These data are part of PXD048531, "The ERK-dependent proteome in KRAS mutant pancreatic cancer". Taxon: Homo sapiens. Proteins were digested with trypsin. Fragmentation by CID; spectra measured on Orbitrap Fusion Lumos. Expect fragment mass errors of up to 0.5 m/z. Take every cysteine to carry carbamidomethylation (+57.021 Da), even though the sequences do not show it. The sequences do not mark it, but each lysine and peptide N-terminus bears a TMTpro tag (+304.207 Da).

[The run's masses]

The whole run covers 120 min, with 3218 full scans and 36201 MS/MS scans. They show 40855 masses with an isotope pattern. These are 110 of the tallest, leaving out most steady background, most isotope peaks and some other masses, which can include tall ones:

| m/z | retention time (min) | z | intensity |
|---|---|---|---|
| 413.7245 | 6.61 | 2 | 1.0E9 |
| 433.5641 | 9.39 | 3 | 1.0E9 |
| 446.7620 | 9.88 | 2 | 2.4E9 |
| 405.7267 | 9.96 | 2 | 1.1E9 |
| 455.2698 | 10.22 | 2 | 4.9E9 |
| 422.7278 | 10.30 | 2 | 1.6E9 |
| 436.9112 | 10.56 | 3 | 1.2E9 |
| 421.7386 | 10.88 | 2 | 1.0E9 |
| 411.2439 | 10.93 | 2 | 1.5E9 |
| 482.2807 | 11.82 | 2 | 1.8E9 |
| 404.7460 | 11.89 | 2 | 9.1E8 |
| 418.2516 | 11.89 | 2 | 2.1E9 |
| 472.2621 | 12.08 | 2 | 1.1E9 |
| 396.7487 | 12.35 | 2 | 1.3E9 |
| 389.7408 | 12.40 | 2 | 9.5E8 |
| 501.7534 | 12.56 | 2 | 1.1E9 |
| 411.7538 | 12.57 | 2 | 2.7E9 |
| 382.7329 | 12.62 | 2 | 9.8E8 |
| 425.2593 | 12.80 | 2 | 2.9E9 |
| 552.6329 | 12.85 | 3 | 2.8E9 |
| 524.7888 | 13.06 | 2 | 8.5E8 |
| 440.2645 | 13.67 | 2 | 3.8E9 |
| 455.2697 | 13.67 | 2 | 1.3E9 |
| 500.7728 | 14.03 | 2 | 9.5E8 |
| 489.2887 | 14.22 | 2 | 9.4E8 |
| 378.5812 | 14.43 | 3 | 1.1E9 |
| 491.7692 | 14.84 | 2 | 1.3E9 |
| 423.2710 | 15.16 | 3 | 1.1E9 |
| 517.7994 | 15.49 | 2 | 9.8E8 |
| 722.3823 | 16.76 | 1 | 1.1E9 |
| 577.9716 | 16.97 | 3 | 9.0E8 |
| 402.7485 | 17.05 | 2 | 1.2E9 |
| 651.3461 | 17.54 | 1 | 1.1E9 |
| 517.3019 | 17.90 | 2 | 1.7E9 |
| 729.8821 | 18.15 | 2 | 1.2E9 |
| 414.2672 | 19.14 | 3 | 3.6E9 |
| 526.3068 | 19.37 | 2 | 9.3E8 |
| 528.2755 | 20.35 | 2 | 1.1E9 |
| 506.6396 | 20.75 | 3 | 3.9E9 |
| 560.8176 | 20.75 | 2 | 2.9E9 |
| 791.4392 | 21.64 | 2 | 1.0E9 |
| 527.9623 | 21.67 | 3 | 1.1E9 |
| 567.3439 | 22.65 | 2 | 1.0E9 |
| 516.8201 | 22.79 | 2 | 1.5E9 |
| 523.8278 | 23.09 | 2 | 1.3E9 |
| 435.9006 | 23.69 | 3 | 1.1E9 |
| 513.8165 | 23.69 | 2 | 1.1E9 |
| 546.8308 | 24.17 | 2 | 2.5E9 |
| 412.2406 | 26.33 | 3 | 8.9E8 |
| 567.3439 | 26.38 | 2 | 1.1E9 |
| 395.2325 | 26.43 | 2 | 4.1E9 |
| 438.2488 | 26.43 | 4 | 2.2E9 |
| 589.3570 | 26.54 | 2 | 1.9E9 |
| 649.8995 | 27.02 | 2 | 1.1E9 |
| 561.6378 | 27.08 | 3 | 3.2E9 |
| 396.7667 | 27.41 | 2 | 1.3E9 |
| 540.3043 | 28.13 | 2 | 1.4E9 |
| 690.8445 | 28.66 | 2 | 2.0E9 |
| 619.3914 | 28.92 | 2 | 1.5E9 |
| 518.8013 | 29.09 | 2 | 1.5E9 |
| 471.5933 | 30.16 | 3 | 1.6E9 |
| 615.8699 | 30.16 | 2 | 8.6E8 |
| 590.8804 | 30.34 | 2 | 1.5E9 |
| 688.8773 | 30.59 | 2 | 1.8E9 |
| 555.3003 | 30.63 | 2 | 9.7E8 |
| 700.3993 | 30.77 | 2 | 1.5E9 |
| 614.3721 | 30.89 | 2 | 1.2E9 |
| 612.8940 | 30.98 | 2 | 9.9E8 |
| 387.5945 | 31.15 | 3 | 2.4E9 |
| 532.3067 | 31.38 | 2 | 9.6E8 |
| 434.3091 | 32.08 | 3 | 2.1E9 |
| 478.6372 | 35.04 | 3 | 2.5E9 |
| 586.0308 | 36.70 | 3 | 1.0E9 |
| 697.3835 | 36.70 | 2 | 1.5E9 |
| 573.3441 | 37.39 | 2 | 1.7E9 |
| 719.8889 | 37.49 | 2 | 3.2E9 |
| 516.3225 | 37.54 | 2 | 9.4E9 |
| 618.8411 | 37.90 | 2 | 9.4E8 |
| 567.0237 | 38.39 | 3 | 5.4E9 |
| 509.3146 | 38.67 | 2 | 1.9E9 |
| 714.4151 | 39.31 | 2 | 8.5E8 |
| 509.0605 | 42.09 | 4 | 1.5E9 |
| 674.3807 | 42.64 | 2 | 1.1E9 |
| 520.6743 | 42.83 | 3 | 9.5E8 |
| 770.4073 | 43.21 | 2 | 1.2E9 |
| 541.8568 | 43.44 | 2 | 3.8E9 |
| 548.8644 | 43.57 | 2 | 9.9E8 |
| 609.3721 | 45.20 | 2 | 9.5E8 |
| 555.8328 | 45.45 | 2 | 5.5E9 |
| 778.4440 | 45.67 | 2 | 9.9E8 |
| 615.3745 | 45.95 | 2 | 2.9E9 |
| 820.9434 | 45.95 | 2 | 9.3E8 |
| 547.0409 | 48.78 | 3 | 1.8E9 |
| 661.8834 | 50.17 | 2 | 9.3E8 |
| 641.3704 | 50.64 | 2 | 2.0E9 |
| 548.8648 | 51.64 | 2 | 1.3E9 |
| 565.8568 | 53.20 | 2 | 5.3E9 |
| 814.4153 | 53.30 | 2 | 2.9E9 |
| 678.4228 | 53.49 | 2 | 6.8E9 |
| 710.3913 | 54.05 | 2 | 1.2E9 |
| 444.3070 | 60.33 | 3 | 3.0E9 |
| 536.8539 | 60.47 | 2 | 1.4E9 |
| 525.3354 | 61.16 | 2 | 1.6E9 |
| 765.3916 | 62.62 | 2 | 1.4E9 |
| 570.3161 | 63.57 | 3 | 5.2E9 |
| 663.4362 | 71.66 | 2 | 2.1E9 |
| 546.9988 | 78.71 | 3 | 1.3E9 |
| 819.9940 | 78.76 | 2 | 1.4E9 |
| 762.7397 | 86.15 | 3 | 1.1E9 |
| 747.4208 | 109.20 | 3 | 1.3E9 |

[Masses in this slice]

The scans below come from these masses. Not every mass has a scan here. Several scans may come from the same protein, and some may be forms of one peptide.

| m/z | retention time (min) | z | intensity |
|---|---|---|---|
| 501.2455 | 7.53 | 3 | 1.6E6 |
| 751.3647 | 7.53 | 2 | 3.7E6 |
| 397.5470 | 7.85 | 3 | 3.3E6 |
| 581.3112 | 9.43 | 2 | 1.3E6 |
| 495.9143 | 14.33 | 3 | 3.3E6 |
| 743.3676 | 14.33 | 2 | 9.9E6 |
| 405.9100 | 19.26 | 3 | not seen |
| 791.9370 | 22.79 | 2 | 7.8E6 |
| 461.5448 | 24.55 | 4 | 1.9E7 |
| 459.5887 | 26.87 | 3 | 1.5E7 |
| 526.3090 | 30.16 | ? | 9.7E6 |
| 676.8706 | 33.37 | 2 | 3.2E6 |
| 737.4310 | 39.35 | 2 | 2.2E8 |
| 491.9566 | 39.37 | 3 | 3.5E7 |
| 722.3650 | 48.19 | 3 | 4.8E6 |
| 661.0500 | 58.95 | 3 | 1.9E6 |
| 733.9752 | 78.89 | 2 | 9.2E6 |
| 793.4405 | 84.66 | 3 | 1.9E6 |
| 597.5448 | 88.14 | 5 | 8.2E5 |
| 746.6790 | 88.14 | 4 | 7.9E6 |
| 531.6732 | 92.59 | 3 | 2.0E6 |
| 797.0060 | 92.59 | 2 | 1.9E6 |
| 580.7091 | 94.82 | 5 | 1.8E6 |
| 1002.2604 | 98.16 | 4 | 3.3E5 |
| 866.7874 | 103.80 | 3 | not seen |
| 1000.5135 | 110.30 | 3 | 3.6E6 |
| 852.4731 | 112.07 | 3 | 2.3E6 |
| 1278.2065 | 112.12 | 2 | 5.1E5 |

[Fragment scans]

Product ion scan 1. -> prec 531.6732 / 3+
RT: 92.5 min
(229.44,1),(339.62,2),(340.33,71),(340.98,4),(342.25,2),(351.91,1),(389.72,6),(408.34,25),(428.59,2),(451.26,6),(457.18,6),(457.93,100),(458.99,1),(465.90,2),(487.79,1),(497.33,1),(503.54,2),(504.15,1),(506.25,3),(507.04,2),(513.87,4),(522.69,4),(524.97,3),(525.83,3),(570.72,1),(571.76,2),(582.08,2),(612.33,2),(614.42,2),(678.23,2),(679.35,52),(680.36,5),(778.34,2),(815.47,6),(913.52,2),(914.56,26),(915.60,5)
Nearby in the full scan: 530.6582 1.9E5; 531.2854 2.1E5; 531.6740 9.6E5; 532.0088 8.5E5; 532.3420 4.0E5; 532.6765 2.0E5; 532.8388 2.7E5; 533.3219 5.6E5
First choice: VQGLLVPMK
Assignment confidence: 99%
Ion assignments:
457.93  b6 2+
340.33  y3 2+
679.35  y3
914.56  b6
408.34  b5 2+
389.72  y4 2+
815.47  b5
451.26  y1
680.36  y3 13C
915.60  b6 13C
506.25  b7 2+
778.34  y4

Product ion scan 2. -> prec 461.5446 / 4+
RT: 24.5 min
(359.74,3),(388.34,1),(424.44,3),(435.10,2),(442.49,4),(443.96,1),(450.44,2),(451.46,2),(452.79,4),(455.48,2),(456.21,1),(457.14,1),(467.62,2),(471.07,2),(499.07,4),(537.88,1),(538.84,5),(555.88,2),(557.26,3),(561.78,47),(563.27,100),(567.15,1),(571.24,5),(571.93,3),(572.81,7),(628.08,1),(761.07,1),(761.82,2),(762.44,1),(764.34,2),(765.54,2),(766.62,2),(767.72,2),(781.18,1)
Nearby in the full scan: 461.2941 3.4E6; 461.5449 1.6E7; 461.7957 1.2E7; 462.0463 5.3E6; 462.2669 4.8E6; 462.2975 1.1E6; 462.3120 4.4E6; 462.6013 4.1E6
First choice: RQEEIKK
Assignment confidence: 95%
Ion assignments:
563.27  y4 2+
442.49  y2 2+
424.44  b4 2+
359.74  b3 2+
451.46  y1

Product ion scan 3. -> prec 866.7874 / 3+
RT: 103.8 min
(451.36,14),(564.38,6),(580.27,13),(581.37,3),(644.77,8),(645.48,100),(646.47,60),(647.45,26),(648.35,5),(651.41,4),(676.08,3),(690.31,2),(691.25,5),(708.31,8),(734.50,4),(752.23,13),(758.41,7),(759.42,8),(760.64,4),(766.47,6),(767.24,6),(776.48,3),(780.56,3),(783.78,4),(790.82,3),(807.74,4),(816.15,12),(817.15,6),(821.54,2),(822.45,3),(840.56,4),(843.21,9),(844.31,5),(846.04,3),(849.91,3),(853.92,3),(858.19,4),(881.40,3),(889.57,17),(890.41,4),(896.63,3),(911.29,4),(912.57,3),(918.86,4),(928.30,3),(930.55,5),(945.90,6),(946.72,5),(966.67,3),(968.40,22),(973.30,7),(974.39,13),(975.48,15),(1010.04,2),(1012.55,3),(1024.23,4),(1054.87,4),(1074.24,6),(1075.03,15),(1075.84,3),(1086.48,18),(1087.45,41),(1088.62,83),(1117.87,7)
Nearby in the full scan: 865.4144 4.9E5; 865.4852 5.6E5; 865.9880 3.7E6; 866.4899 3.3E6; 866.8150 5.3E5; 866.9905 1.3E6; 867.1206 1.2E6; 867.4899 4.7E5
First choice: QAFTPSSTMM[Oxidation]EVFLQEK
Assignment confidence: 45%
Runners-up: QAFTPSSTM[Oxidation]MEVFLQEK 40%
Same sequence; the site is what is uncertain.
Ion assignments for the leading candidate:
968.40  y5
889.57  b13 2+
451.36  y1
974.39  y14 2+
580.27  y2
752.23  b4
816.15  b12 2+
708.31  y3
651.41  b3
581.37  y2 13C

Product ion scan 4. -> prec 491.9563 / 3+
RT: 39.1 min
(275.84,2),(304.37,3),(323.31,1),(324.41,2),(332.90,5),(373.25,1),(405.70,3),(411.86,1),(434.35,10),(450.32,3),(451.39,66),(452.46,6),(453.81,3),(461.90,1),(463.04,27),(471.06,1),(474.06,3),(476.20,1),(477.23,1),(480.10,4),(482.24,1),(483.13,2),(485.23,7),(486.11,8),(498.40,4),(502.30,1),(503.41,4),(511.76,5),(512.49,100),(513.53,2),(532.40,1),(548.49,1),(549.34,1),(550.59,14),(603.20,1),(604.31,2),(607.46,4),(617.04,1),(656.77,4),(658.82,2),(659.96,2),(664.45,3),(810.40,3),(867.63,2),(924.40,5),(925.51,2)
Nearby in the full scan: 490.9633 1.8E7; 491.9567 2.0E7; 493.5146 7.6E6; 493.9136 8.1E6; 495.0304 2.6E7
First choice: GSTPYGGVK
Assignment confidence: 99%
Ion assignments:
512.49  b8 2+
451.39  y1
463.04  y6 2+ or b7 2+
550.59  y2 or b3
434.35  b6 2+ or y1-NH3
486.11  parent-H2O 3+
452.46  y1 13C
332.90  y4 2+
607.46  y3
503.41  b8-H2O 2+
664.45  y4
304.37  y3 2+
810.40  b5

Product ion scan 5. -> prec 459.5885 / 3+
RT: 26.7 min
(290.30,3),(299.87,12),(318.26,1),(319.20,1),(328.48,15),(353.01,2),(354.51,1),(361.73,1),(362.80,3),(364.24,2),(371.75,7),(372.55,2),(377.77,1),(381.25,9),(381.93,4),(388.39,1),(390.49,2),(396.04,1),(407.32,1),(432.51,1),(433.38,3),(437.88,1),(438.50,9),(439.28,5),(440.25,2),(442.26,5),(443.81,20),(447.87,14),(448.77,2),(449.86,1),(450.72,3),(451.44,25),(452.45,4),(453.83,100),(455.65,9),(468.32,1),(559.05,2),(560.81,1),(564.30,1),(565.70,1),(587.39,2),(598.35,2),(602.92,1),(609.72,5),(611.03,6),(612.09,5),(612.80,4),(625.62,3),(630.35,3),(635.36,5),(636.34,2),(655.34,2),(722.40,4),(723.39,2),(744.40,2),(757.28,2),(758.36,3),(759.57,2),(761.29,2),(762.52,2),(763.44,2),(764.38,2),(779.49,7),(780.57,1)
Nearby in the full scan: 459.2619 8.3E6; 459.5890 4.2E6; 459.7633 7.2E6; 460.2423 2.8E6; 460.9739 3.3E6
First choice: VCASGM[Oxidation]K
Assignment confidence: 95%
Ion assignments:
453.83  parent-H2O 3+
451.44  y1
328.48  y3 2+
299.87  y2 2+
381.25  b5-H2O 2+
779.49  b5
371.75  y4 2+
635.36  b3
722.40  b4
452.45  y1 13C
433.38  y1-H2O
636.34  b3 13C
598.35  y2
723.39  b4 13C
780.57  b5 13C

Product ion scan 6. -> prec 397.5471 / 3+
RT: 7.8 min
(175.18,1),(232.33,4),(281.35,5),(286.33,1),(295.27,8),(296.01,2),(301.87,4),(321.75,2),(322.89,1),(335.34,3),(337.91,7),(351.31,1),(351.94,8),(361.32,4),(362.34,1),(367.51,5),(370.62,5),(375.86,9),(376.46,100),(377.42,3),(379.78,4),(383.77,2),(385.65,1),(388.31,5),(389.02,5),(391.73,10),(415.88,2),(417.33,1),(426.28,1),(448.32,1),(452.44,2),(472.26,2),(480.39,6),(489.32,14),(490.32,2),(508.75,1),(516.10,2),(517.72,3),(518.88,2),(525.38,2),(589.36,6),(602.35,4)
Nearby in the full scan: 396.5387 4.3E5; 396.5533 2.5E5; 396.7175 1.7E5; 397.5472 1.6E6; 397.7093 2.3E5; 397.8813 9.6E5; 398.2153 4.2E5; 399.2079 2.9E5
First choice: M[Oxidation]HLQEGR
Assignment confidence: 99%
Ion assignments:
489.32  y4
391.73  parent-H2O 3+
295.27  b2 2+
589.36  b2
480.39  b5 2+
602.35  y5
301.87  y5 2+
232.33  y2
361.32  y3
452.44  b1
490.32  y4 13C
362.34  y3 13C

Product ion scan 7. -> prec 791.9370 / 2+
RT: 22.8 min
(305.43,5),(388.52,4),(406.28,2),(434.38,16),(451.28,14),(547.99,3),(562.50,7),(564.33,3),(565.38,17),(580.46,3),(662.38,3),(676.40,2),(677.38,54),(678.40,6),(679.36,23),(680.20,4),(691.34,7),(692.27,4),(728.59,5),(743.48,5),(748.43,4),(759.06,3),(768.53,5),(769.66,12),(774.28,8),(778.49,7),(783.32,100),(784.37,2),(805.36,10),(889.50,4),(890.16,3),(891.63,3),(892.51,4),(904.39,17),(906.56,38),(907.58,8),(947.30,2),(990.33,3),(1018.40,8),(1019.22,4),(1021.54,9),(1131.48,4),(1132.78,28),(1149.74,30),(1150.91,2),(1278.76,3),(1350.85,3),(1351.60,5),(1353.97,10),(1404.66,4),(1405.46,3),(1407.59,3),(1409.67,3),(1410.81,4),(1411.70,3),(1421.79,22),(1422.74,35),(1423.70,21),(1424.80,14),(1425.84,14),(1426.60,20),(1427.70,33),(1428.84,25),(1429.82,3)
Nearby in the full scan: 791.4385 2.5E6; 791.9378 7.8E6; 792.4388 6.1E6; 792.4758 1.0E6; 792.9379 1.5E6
First choice: EQDQVNNK
Assignment confidence: 99%
Ion assignments:
783.32  parent-H2O 2+
677.38  b3
906.56  y5
1149.74  y7
679.36  y3
565.38  y2
904.39  b5
434.38  b1 or y1-NH3
451.28  y1
805.36  b4
1021.54  y6
907.58  y5 13C
1018.40  b6
778.49  y4
678.40  b3 13C
889.50  y5-NH3
680.20  y3 13C
1019.22  b6 13C
662.38  y3-NH3
1150.91  y7 13C
406.28  a1

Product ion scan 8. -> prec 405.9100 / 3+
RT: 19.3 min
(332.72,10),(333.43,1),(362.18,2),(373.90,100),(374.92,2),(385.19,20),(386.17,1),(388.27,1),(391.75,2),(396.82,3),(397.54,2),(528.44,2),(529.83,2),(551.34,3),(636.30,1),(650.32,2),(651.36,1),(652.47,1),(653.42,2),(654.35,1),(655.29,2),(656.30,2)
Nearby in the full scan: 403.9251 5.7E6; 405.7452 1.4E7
First choice: no confident match

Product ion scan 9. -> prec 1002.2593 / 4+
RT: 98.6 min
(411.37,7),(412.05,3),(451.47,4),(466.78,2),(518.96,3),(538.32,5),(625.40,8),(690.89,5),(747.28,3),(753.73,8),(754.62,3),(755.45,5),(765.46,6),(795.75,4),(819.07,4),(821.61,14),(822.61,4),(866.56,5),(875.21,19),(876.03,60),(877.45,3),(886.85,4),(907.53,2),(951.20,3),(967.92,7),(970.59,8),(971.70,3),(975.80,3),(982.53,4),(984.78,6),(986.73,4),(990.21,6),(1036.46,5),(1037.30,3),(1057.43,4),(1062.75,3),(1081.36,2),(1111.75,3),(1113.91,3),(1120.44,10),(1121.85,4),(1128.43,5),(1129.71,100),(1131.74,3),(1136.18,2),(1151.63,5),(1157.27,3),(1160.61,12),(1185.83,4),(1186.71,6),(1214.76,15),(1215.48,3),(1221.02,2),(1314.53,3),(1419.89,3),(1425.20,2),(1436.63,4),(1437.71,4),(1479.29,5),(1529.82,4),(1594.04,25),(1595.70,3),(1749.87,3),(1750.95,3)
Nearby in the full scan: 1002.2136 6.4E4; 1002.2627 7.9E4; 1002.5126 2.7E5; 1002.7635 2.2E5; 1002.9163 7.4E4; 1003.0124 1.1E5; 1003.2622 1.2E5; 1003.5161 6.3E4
First choice: NCSVTGIDDLEQIPADTTDINHLETQPVSSK
Assignment confidence: 90%
Ion assignments:
821.61  y5
1120.44  y18-H2O 2+ or y18-NH3 2+
625.40  y3
411.37  y5 2+
765.46  b4
866.56  b5
1151.63  b8
538.32  y2
1185.83  y19 2+
822.61  y5 13C
451.47  y1
1749.87  b13
1750.95  b13 13C

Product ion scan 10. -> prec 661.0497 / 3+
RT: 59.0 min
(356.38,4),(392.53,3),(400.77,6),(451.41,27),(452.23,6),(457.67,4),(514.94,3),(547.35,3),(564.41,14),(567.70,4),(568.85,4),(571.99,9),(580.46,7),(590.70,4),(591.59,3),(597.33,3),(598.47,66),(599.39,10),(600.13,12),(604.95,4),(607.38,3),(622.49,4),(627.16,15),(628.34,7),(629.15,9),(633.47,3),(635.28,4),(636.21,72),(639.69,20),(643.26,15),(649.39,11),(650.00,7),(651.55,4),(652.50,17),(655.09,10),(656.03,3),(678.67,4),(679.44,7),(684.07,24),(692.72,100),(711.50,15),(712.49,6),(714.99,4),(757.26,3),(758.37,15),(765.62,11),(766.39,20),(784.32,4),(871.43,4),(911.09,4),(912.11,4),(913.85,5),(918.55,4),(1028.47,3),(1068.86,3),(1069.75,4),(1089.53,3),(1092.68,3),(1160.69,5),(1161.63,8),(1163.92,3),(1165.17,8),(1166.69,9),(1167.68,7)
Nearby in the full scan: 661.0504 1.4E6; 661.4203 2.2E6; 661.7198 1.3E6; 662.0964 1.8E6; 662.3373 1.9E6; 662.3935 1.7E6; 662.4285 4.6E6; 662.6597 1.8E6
First choice: SHTVAIDNQIFK
Assignment confidence: 99%
Ion assignments:
692.72  b10 2+
636.21  b9 2+
598.47  y2
451.41  y1
766.39  b11 2+
627.16  y8 2+ or b9-H2O 2+
711.50  y3
655.09  parent-H2O 3+
599.39  y2 13C
571.99  b8 2+
580.46  y2-H2O
452.23  y1 13C
712.49  y3 13C
514.94  b7 2+

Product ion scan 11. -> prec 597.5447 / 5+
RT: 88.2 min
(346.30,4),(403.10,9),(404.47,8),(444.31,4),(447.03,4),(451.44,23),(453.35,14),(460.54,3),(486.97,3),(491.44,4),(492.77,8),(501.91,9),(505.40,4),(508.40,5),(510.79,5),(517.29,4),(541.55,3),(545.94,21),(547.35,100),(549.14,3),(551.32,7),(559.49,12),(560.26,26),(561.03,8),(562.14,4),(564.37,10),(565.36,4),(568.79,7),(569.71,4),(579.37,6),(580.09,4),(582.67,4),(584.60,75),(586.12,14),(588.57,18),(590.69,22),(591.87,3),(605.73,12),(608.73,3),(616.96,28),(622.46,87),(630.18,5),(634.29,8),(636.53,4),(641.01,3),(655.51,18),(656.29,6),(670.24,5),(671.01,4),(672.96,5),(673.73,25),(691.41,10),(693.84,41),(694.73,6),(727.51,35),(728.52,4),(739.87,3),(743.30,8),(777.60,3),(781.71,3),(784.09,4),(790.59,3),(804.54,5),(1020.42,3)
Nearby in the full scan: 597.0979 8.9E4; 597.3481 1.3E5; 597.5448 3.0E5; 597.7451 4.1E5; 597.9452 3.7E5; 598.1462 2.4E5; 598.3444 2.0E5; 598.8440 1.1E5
First choice: VTEGLTDVILYHQPDDKK
Assignment confidence: 99%
Ion assignments:
622.46  y10 3+
584.60  y9 3+
693.84  y12 3+
727.51  y13 3+
616.96  b9 2+
673.73  b10 2+
451.44  y1
655.51  y11 3+
453.35  b6 2+
691.41  b4
634.29  b3
804.54  b5
505.40  b2
1020.42  b7

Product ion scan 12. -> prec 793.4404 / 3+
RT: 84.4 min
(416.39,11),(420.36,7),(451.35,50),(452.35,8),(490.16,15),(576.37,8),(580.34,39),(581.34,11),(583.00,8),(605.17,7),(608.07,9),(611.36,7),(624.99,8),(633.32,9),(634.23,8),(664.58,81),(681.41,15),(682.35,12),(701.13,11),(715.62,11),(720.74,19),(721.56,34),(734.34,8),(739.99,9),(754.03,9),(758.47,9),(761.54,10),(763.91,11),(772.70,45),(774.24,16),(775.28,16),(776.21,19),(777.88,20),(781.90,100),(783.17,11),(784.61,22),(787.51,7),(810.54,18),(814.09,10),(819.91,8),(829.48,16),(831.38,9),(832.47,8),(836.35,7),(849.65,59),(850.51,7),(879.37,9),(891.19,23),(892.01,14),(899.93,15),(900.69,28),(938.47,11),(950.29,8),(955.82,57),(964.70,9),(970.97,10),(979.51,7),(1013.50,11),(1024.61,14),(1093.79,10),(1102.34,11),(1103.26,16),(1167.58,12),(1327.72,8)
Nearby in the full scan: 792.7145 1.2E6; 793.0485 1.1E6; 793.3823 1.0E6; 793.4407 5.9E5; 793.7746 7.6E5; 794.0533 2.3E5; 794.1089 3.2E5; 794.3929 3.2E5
First choice: AEAGPVEQQLLQETEK
Assignment confidence: 99%
Ion assignments:
664.58  b10 2+
849.65  b13 2+
955.82  b15-H2O 2+
451.35  y1
580.34  y2
891.19  b14-H2O 2+
810.54  y4
829.48  b6
681.41  y3
899.93  b14 2+
581.34  y2 13C
938.47  y5
964.70  b15 2+
608.07  b9 2+
633.32  b4
1327.72  b10
576.37  b3
583.00  y7 2+
452.35  y1 13C
787.51  parent-H2O 3+

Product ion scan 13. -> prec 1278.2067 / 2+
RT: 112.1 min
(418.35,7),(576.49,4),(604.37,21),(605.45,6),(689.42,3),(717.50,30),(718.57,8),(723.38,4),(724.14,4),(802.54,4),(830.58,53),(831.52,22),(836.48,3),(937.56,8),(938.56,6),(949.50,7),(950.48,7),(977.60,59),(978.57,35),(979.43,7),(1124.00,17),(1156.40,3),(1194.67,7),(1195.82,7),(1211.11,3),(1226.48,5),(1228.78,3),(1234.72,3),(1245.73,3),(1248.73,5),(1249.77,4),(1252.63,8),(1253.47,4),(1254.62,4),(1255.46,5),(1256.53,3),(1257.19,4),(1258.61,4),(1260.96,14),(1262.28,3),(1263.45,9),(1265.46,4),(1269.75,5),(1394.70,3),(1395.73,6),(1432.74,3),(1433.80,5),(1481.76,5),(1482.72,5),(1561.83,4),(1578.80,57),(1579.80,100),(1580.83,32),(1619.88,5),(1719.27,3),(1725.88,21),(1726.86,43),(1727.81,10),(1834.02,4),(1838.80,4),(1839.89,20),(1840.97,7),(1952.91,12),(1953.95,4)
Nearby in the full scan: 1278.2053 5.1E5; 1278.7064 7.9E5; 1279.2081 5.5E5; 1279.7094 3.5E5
First choice: LGELLFPSSLAGETLGSFSGLR
Assignment confidence: 99%
Ion assignments:
977.60  b6
1578.80  y16
830.58  b5
978.57  b6 13C
717.50  b4
831.52  b5 13C
1725.88  y17
604.37  b3
718.57  b4 13C
937.56  y9
1194.67  y12
418.35  b1
605.45  b3 13C
1482.72  y15 13C
1481.76  y15
1248.73  b9
1249.77  b9 13C
576.49  a3
1561.83  y16-NH3
723.38  y7
802.54  a5
836.48  y8
1432.74  b11
1394.70  y14

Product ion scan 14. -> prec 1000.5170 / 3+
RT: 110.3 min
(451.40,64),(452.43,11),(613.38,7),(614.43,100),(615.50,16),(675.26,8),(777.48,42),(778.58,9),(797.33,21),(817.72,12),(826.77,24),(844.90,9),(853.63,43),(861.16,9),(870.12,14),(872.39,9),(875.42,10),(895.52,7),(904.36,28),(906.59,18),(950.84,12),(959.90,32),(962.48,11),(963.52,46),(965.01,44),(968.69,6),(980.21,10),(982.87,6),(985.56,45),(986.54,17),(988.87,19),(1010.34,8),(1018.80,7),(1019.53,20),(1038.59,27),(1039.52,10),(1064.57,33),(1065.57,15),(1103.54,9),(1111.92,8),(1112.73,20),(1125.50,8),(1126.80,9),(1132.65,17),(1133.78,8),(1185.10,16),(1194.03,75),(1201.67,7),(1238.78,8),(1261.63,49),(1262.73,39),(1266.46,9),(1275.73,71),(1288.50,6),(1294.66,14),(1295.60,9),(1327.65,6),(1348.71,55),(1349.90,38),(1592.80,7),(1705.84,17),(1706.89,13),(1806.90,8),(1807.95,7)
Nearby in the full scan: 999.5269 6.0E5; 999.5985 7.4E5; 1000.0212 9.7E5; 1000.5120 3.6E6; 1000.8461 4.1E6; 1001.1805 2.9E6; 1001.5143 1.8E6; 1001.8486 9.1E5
First choice: FYQEIFESPFLTETGEYYK
Assignment confidence: 90%
Ion assignments:
614.43  y2
1194.03  b17 2+
451.40  y1
1348.71  b8
1261.63  b7
963.52  y5
985.56  b5
853.63  b11 2+
777.48  y3
1262.73  b7 13C
1349.90  b8 13C
1064.57  y6
904.36  b12 2+
1038.59  b15-H2O 2+
826.77  y11 2+
797.33  b10 2+
906.59  y4
1132.65  b6
986.54  b5 13C
1705.84  b11
615.50  y2 13C
1065.57  y6 13C
870.12  y12 2+
1294.66  y8
1706.89  b11 13C
452.43  y1 13C
872.39  b4
1295.60  y8 13C
1103.54  b16-H2O 2+ or b16-NH3 2+
778.58  y3 13C
861.16  y12-H2O 2+
1111.92  b16 2+
1133.78  b6 13C
1806.90  b12
1592.80  b10
1807.95  b12 13C
968.69  b13 2+

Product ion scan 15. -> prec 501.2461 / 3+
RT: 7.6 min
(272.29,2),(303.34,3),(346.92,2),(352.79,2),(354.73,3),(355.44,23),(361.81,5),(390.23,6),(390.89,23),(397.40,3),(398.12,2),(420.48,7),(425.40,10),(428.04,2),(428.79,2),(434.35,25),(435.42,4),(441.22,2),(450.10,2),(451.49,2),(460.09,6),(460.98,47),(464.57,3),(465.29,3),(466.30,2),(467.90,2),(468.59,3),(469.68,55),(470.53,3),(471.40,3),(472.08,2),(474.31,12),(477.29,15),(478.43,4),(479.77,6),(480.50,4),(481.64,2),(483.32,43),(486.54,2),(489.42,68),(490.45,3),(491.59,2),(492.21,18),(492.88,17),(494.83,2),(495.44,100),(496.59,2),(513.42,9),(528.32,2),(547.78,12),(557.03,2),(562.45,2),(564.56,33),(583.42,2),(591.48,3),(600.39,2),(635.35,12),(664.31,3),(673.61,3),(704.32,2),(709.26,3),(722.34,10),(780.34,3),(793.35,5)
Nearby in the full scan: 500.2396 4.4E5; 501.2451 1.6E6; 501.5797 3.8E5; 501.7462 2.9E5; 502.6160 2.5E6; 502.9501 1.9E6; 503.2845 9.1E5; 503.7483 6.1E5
First choice: QEM[Oxidation]ASASSSQR
Assignment confidence: 99%
Ion assignments:
495.44  parent-H2O 3+
469.68  b6 2+
460.98  b6-H2O 2+
434.35  b5 2+
390.89  b4 2+
355.44  b3 2+
477.29  y4
635.35  y6
547.78  b8-H2O 2+
425.40  b5-H2O 2+
722.34  y7
513.42  b7 2+
390.23  y3
361.81  y7 2+
793.35  y8
478.43  y4 13C
780.34  b4
303.34  y2
397.40  y8 2+
664.31  b10 2+
704.32  y7-H2O

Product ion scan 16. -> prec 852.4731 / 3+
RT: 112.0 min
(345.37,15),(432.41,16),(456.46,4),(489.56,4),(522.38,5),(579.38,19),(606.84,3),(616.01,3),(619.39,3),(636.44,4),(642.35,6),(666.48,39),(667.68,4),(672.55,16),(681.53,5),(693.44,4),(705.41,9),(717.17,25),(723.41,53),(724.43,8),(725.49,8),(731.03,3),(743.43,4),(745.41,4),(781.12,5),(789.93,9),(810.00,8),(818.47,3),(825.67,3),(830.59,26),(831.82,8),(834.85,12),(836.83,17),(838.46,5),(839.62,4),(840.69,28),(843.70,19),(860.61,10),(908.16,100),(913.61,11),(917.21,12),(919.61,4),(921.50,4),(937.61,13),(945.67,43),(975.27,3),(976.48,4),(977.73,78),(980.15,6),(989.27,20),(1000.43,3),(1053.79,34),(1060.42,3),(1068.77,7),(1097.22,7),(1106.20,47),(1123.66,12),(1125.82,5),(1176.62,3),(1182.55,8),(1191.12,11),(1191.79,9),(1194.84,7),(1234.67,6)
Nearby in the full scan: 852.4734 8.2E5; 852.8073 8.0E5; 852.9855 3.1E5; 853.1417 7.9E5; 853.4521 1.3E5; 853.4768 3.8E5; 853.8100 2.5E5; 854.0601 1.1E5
Same neutral mass as scan 13, at another charge and at about the same time. Shared peaks include that scan's b5, b6, y7, y9 and y12.
First choice: LGELLFPSSLAGETLGSFSGLR
Assignment confidence: 99%
Ion assignments:
908.16  b15-H2O 2+
977.73  b6
723.41  y7
1106.20  b19 2+
945.67  b16 2+
666.48  y6
1053.79  b18-H2O 2+
830.59  b5
717.17  b11 2+
989.27  b17 2+
579.38  y5
432.41  y4
345.37  y3
937.61  y9
1123.66  y11
917.21  b15 2+
1191.12  b21 2+
860.61  b14 2+
789.93  y16 2+
705.41  y7-H2O
724.43  y7 13C
810.00  b13 2+
1194.84  y12
1097.22  b19-H2O 2+
980.15  b17-H2O 2+
1125.82  b20-H2O 2+
919.61  y9-H2O
818.47  y8-H2O

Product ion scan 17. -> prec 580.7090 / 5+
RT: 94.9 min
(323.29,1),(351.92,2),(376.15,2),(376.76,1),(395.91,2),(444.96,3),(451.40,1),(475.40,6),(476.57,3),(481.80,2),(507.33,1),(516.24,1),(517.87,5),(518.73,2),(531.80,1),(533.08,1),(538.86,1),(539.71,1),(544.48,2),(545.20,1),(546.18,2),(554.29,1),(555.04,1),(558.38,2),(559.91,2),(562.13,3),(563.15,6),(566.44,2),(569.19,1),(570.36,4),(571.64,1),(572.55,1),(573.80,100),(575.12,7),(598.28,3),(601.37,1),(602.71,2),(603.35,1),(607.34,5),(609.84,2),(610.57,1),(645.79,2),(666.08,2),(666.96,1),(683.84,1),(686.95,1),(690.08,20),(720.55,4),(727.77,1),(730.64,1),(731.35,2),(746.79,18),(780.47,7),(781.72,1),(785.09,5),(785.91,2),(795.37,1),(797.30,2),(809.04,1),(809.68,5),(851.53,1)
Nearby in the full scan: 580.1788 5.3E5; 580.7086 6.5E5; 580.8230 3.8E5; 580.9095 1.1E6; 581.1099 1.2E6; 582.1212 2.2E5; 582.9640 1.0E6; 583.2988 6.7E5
First choice: AVSTGLPHMIQELQNHIHDEGLR
Assignment confidence: 98%
Ion assignments:
690.08  y17 3+
746.79  y19 3+
475.40  b2
785.09  b12 2+
476.57  b2 13C

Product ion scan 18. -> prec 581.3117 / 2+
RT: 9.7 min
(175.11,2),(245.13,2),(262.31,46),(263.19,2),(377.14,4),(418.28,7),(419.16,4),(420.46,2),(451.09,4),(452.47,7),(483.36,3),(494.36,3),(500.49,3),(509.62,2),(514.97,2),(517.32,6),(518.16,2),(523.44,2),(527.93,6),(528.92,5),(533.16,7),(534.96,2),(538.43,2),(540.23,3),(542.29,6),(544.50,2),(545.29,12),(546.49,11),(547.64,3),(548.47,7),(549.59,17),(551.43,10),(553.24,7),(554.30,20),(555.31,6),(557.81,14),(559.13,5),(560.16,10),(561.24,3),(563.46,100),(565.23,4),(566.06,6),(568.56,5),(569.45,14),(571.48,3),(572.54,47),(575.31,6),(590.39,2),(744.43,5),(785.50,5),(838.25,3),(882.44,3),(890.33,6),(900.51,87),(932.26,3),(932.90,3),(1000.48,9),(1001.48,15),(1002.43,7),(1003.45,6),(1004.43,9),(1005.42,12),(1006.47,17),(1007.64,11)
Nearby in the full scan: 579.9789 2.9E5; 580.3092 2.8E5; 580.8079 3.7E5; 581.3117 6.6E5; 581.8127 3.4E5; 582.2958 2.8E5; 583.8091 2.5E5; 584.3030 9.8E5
First choice: LHTEDSR
Assignment confidence: 90%
Ion assignments:
900.51  b5
572.54  parent-H2O 2+
262.31  y2
418.28  b1
744.43  y6
785.50  b4
377.14  y3
882.44  b5-H2O
175.11  y1

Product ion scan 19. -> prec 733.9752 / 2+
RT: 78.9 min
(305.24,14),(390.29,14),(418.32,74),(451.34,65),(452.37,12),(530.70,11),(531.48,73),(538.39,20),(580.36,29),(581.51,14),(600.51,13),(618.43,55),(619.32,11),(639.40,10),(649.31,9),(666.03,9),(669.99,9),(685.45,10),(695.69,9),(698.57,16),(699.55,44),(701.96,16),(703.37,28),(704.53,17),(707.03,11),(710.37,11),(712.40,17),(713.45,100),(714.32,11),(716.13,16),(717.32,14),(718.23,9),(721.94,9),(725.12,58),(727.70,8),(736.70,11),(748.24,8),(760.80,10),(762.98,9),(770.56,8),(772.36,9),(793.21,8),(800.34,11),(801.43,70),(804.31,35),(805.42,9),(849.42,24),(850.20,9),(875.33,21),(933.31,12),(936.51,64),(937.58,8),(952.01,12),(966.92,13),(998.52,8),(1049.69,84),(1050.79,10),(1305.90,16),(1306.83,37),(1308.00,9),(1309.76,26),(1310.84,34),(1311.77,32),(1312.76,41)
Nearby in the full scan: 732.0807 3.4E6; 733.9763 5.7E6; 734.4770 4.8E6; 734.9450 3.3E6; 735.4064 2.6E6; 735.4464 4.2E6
First choice: LISLPTSK
Assignment confidence: 99%
Ion assignments:
713.45  b4-H2O
1049.69  y7
418.32  b1
531.48  b2
451.34  y1
936.51  y6
725.12  parent-H2O 2+
618.43  b3
849.42  y5
538.39  y2
390.29  a1
600.51  b3-H2O
452.37  y1 13C
619.32  b3 13C
714.32  b4-H2O 13C
639.40  y3
1050.79  y7 13C
937.58  y6 13C

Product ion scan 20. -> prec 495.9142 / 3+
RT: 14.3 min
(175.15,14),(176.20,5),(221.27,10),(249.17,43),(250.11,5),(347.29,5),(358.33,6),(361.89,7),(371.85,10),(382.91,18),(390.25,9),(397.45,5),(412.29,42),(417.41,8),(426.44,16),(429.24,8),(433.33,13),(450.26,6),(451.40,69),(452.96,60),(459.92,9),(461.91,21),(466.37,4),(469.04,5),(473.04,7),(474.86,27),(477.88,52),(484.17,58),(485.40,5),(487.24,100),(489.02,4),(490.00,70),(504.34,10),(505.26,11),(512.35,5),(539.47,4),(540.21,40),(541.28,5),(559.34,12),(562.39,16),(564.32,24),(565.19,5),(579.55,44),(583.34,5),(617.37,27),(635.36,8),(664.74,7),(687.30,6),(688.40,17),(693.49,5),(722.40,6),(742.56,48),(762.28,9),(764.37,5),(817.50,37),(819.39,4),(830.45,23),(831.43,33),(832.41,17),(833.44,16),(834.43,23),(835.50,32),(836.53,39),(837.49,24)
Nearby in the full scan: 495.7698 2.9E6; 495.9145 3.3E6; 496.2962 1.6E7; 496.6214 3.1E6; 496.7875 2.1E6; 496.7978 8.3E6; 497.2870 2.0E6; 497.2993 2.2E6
Relative to scan 15, the neutral mass is about 16.00 Da lighter. The peaks in common include scan 15's y3, y6, y7, y7 2+ and y8 2+. Moved by the same mass, divided by the ion's charge: that scan's b4 to 764.37, b5 2+ to 426.44, b6 2+ to 461.91, b7 2+ to 505.26.
First choice: QEMASASSSQR
Assignment confidence: 99%
Ion assignments:
490.00  parent-H2O 3+
452.96  b6-H2O 2+
564.32  y5
461.91  b6 2+
562.39  b2
426.44  b5 2+
175.15  y1
433.33  b1
505.26  b7 2+
390.25  y3
635.36  y6
417.41  b5-H2O 2+
361.89  y7 2+
722.40  y7
583.34  b9-H2O 2+
693.49  b3
764.37  b4
397.45  y8 2+
565.19  y5 13C

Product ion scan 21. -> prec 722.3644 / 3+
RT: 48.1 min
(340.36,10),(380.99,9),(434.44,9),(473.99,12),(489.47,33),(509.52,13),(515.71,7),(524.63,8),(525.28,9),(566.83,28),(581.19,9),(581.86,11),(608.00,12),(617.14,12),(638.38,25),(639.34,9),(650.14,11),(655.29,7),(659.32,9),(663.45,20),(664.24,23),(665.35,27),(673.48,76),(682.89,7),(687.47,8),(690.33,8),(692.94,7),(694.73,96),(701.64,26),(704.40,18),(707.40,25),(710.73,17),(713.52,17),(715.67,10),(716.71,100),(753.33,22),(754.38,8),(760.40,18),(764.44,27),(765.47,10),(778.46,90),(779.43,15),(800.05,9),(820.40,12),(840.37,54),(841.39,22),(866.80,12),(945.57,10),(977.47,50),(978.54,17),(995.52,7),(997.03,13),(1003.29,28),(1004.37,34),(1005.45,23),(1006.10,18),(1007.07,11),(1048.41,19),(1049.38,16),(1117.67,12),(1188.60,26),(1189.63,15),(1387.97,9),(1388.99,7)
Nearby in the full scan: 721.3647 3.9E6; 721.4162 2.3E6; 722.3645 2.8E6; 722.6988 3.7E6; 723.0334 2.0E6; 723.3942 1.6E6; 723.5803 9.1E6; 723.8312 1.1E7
First choice: EGSSIPELAHSDAYQTR
Assignment confidence: 99%
Ion assignments:
716.71  parent-H2O 3+
694.73  y12 2+
778.46  b5
840.37  y7
977.47  y8
1004.37  b7
489.47  y8 2+
764.44  b12 2+
665.35  b4
1188.60  b9
638.38  y5
1005.45  b7 13C
841.39  y7 13C
753.33  y6
663.45  b10 2+
1048.41  y9
760.40  b5-H2O
978.54  y8 13C
1049.38  y9 13C
1189.63  b9 13C
779.43  b5 13C
1117.67  b8
945.57  b15 2+
800.05  b13 2+
639.34  y5 13C
581.19  y10 2+
524.63  y9 2+
754.38  y6 13C
515.71  y9-H2O 2+

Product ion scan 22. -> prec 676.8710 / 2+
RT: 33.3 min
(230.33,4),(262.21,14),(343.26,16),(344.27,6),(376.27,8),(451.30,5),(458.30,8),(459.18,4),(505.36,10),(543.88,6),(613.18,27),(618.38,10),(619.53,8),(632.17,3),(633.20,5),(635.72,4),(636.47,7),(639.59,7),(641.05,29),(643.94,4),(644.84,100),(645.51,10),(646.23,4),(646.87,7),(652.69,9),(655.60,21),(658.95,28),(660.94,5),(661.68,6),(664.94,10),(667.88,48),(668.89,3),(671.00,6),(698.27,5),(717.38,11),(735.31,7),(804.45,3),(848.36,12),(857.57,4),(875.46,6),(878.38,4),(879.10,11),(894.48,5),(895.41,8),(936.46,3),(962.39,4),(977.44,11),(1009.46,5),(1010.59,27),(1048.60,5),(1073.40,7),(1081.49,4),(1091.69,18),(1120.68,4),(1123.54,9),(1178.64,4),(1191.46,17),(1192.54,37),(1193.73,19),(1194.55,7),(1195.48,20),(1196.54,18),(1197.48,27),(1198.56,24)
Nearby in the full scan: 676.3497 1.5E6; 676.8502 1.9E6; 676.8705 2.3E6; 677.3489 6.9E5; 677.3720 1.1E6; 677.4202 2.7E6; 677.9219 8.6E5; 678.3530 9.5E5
First choice: AEIVSASESR
Assignment confidence: 99%
Ion assignments:
667.88  parent-H2O 2+
1091.69  b8
262.21  y2
848.36  y8
717.38  b4
977.44  y9
618.38  b3
505.36  b2
376.27  b1
735.31  y7
636.47  y6
875.46  b6
857.57  b6-H2O
1178.64  b9
962.39  b7
804.45  b5

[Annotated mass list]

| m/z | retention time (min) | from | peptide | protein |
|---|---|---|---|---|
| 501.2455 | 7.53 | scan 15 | QEM[Oxidation]ASASSSQR | HNRNPA1 (or a close relative) |
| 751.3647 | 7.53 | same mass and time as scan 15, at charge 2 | QEM[Oxidation]ASASSSQR | HNRNPA1 (or a close relative) |
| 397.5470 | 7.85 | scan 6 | M[Oxidation]HLQEGR | FNBP1L |
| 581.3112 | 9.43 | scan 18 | LHTEDSR | KNL1 |
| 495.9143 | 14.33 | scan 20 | QEMASASSSQR | HNRNPA1 (or a close relative) |
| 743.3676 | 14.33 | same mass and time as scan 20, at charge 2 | QEMASASSSQR | HNRNPA1 (or a close relative) |
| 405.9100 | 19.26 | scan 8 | unknown | - |
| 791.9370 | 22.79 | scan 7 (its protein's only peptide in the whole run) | EQDQVNNK | TAP2 (rests on one peptide) |
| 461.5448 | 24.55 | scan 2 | RQEEIKK | EIF3J |
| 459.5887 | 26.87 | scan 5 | VCASGM[Oxidation]K | ACAT1 |
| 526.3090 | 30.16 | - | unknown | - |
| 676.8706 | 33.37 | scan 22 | AEIVSASESR | AKAP9 |
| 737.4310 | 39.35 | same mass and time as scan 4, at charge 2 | GSTPYGGVK | ACAT1 |
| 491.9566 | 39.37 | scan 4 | GSTPYGGVK | ACAT1 |
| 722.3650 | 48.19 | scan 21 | EGSSIPELAHSDAYQTR | AKAP9 |
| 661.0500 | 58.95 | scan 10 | SHTVAIDNQIFK | KNL1 |
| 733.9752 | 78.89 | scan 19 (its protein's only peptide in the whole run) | LISLPTSK | PMS2 (rests on one peptide) |
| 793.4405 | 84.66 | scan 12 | AEAGPVEQQLLQETEK | AKAP9 |
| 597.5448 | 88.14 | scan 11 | VTEGLTDVILYHQPDDKK | SYNCRIP |
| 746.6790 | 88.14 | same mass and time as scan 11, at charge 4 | VTEGLTDVILYHQPDDKK | SYNCRIP |
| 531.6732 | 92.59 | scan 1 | VQGLLVPMK | NUP214 |
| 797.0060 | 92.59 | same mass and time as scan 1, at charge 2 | VQGLLVPMK | NUP214 |
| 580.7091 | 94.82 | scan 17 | AVSTGLPHMIQELQNHIHDEGLR | CUL2 |
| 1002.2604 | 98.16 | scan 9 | NCSVTGIDDLEQIPADTTDINHLETQPVSSK | KNL1 |
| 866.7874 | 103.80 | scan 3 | QAFTPSSTMM[Oxidation]EVFLQEK (site uncertain) | UBAP2L |
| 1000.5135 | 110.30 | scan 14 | FYQEIFESPFLTETGEYYK | CUL2 |
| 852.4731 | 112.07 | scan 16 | LGELLFPSSLAGETLGSFSGLR | NUP214 |
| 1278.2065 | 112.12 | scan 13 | LGELLFPSSLAGETLGSFSGLR | NUP214 |

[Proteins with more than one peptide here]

- Scans 1, 13 and 16: 2 peptides of Nuclear pore complex protein Nup214 (NUP214, P35658). These scans cover residues 84-92 and 1317-1338 of its 2090 residues.
- Scans 4 and 5: 2 peptides of Acetyl-CoA acetyltransferase, mitochondrial (ACAT1, P24752). These scans cover residues 125-131 and 166-174 of its 427 residues.
- Scans 9, 10 and 18: 3 peptides of Outer kinetochore KNL1 complex subunit KNL1 (KNL1, Q8NG31). These scans cover residues 214-220, 515-526 and 1688-1718 of its 2342 residues.
- Scans 12, 21 and 22: 3 peptides of A-kinase anchor protein 9 (AKAP9, Q99996). These scans cover residues 573-582, 1985-2000 and 2882-2898 of its 3907 residues.
- Scans 14 and 17: 2 peptides of Cullin-2 (CUL2, Q13617). These scans cover residues 202-220 and 303-325 of its 745 residues.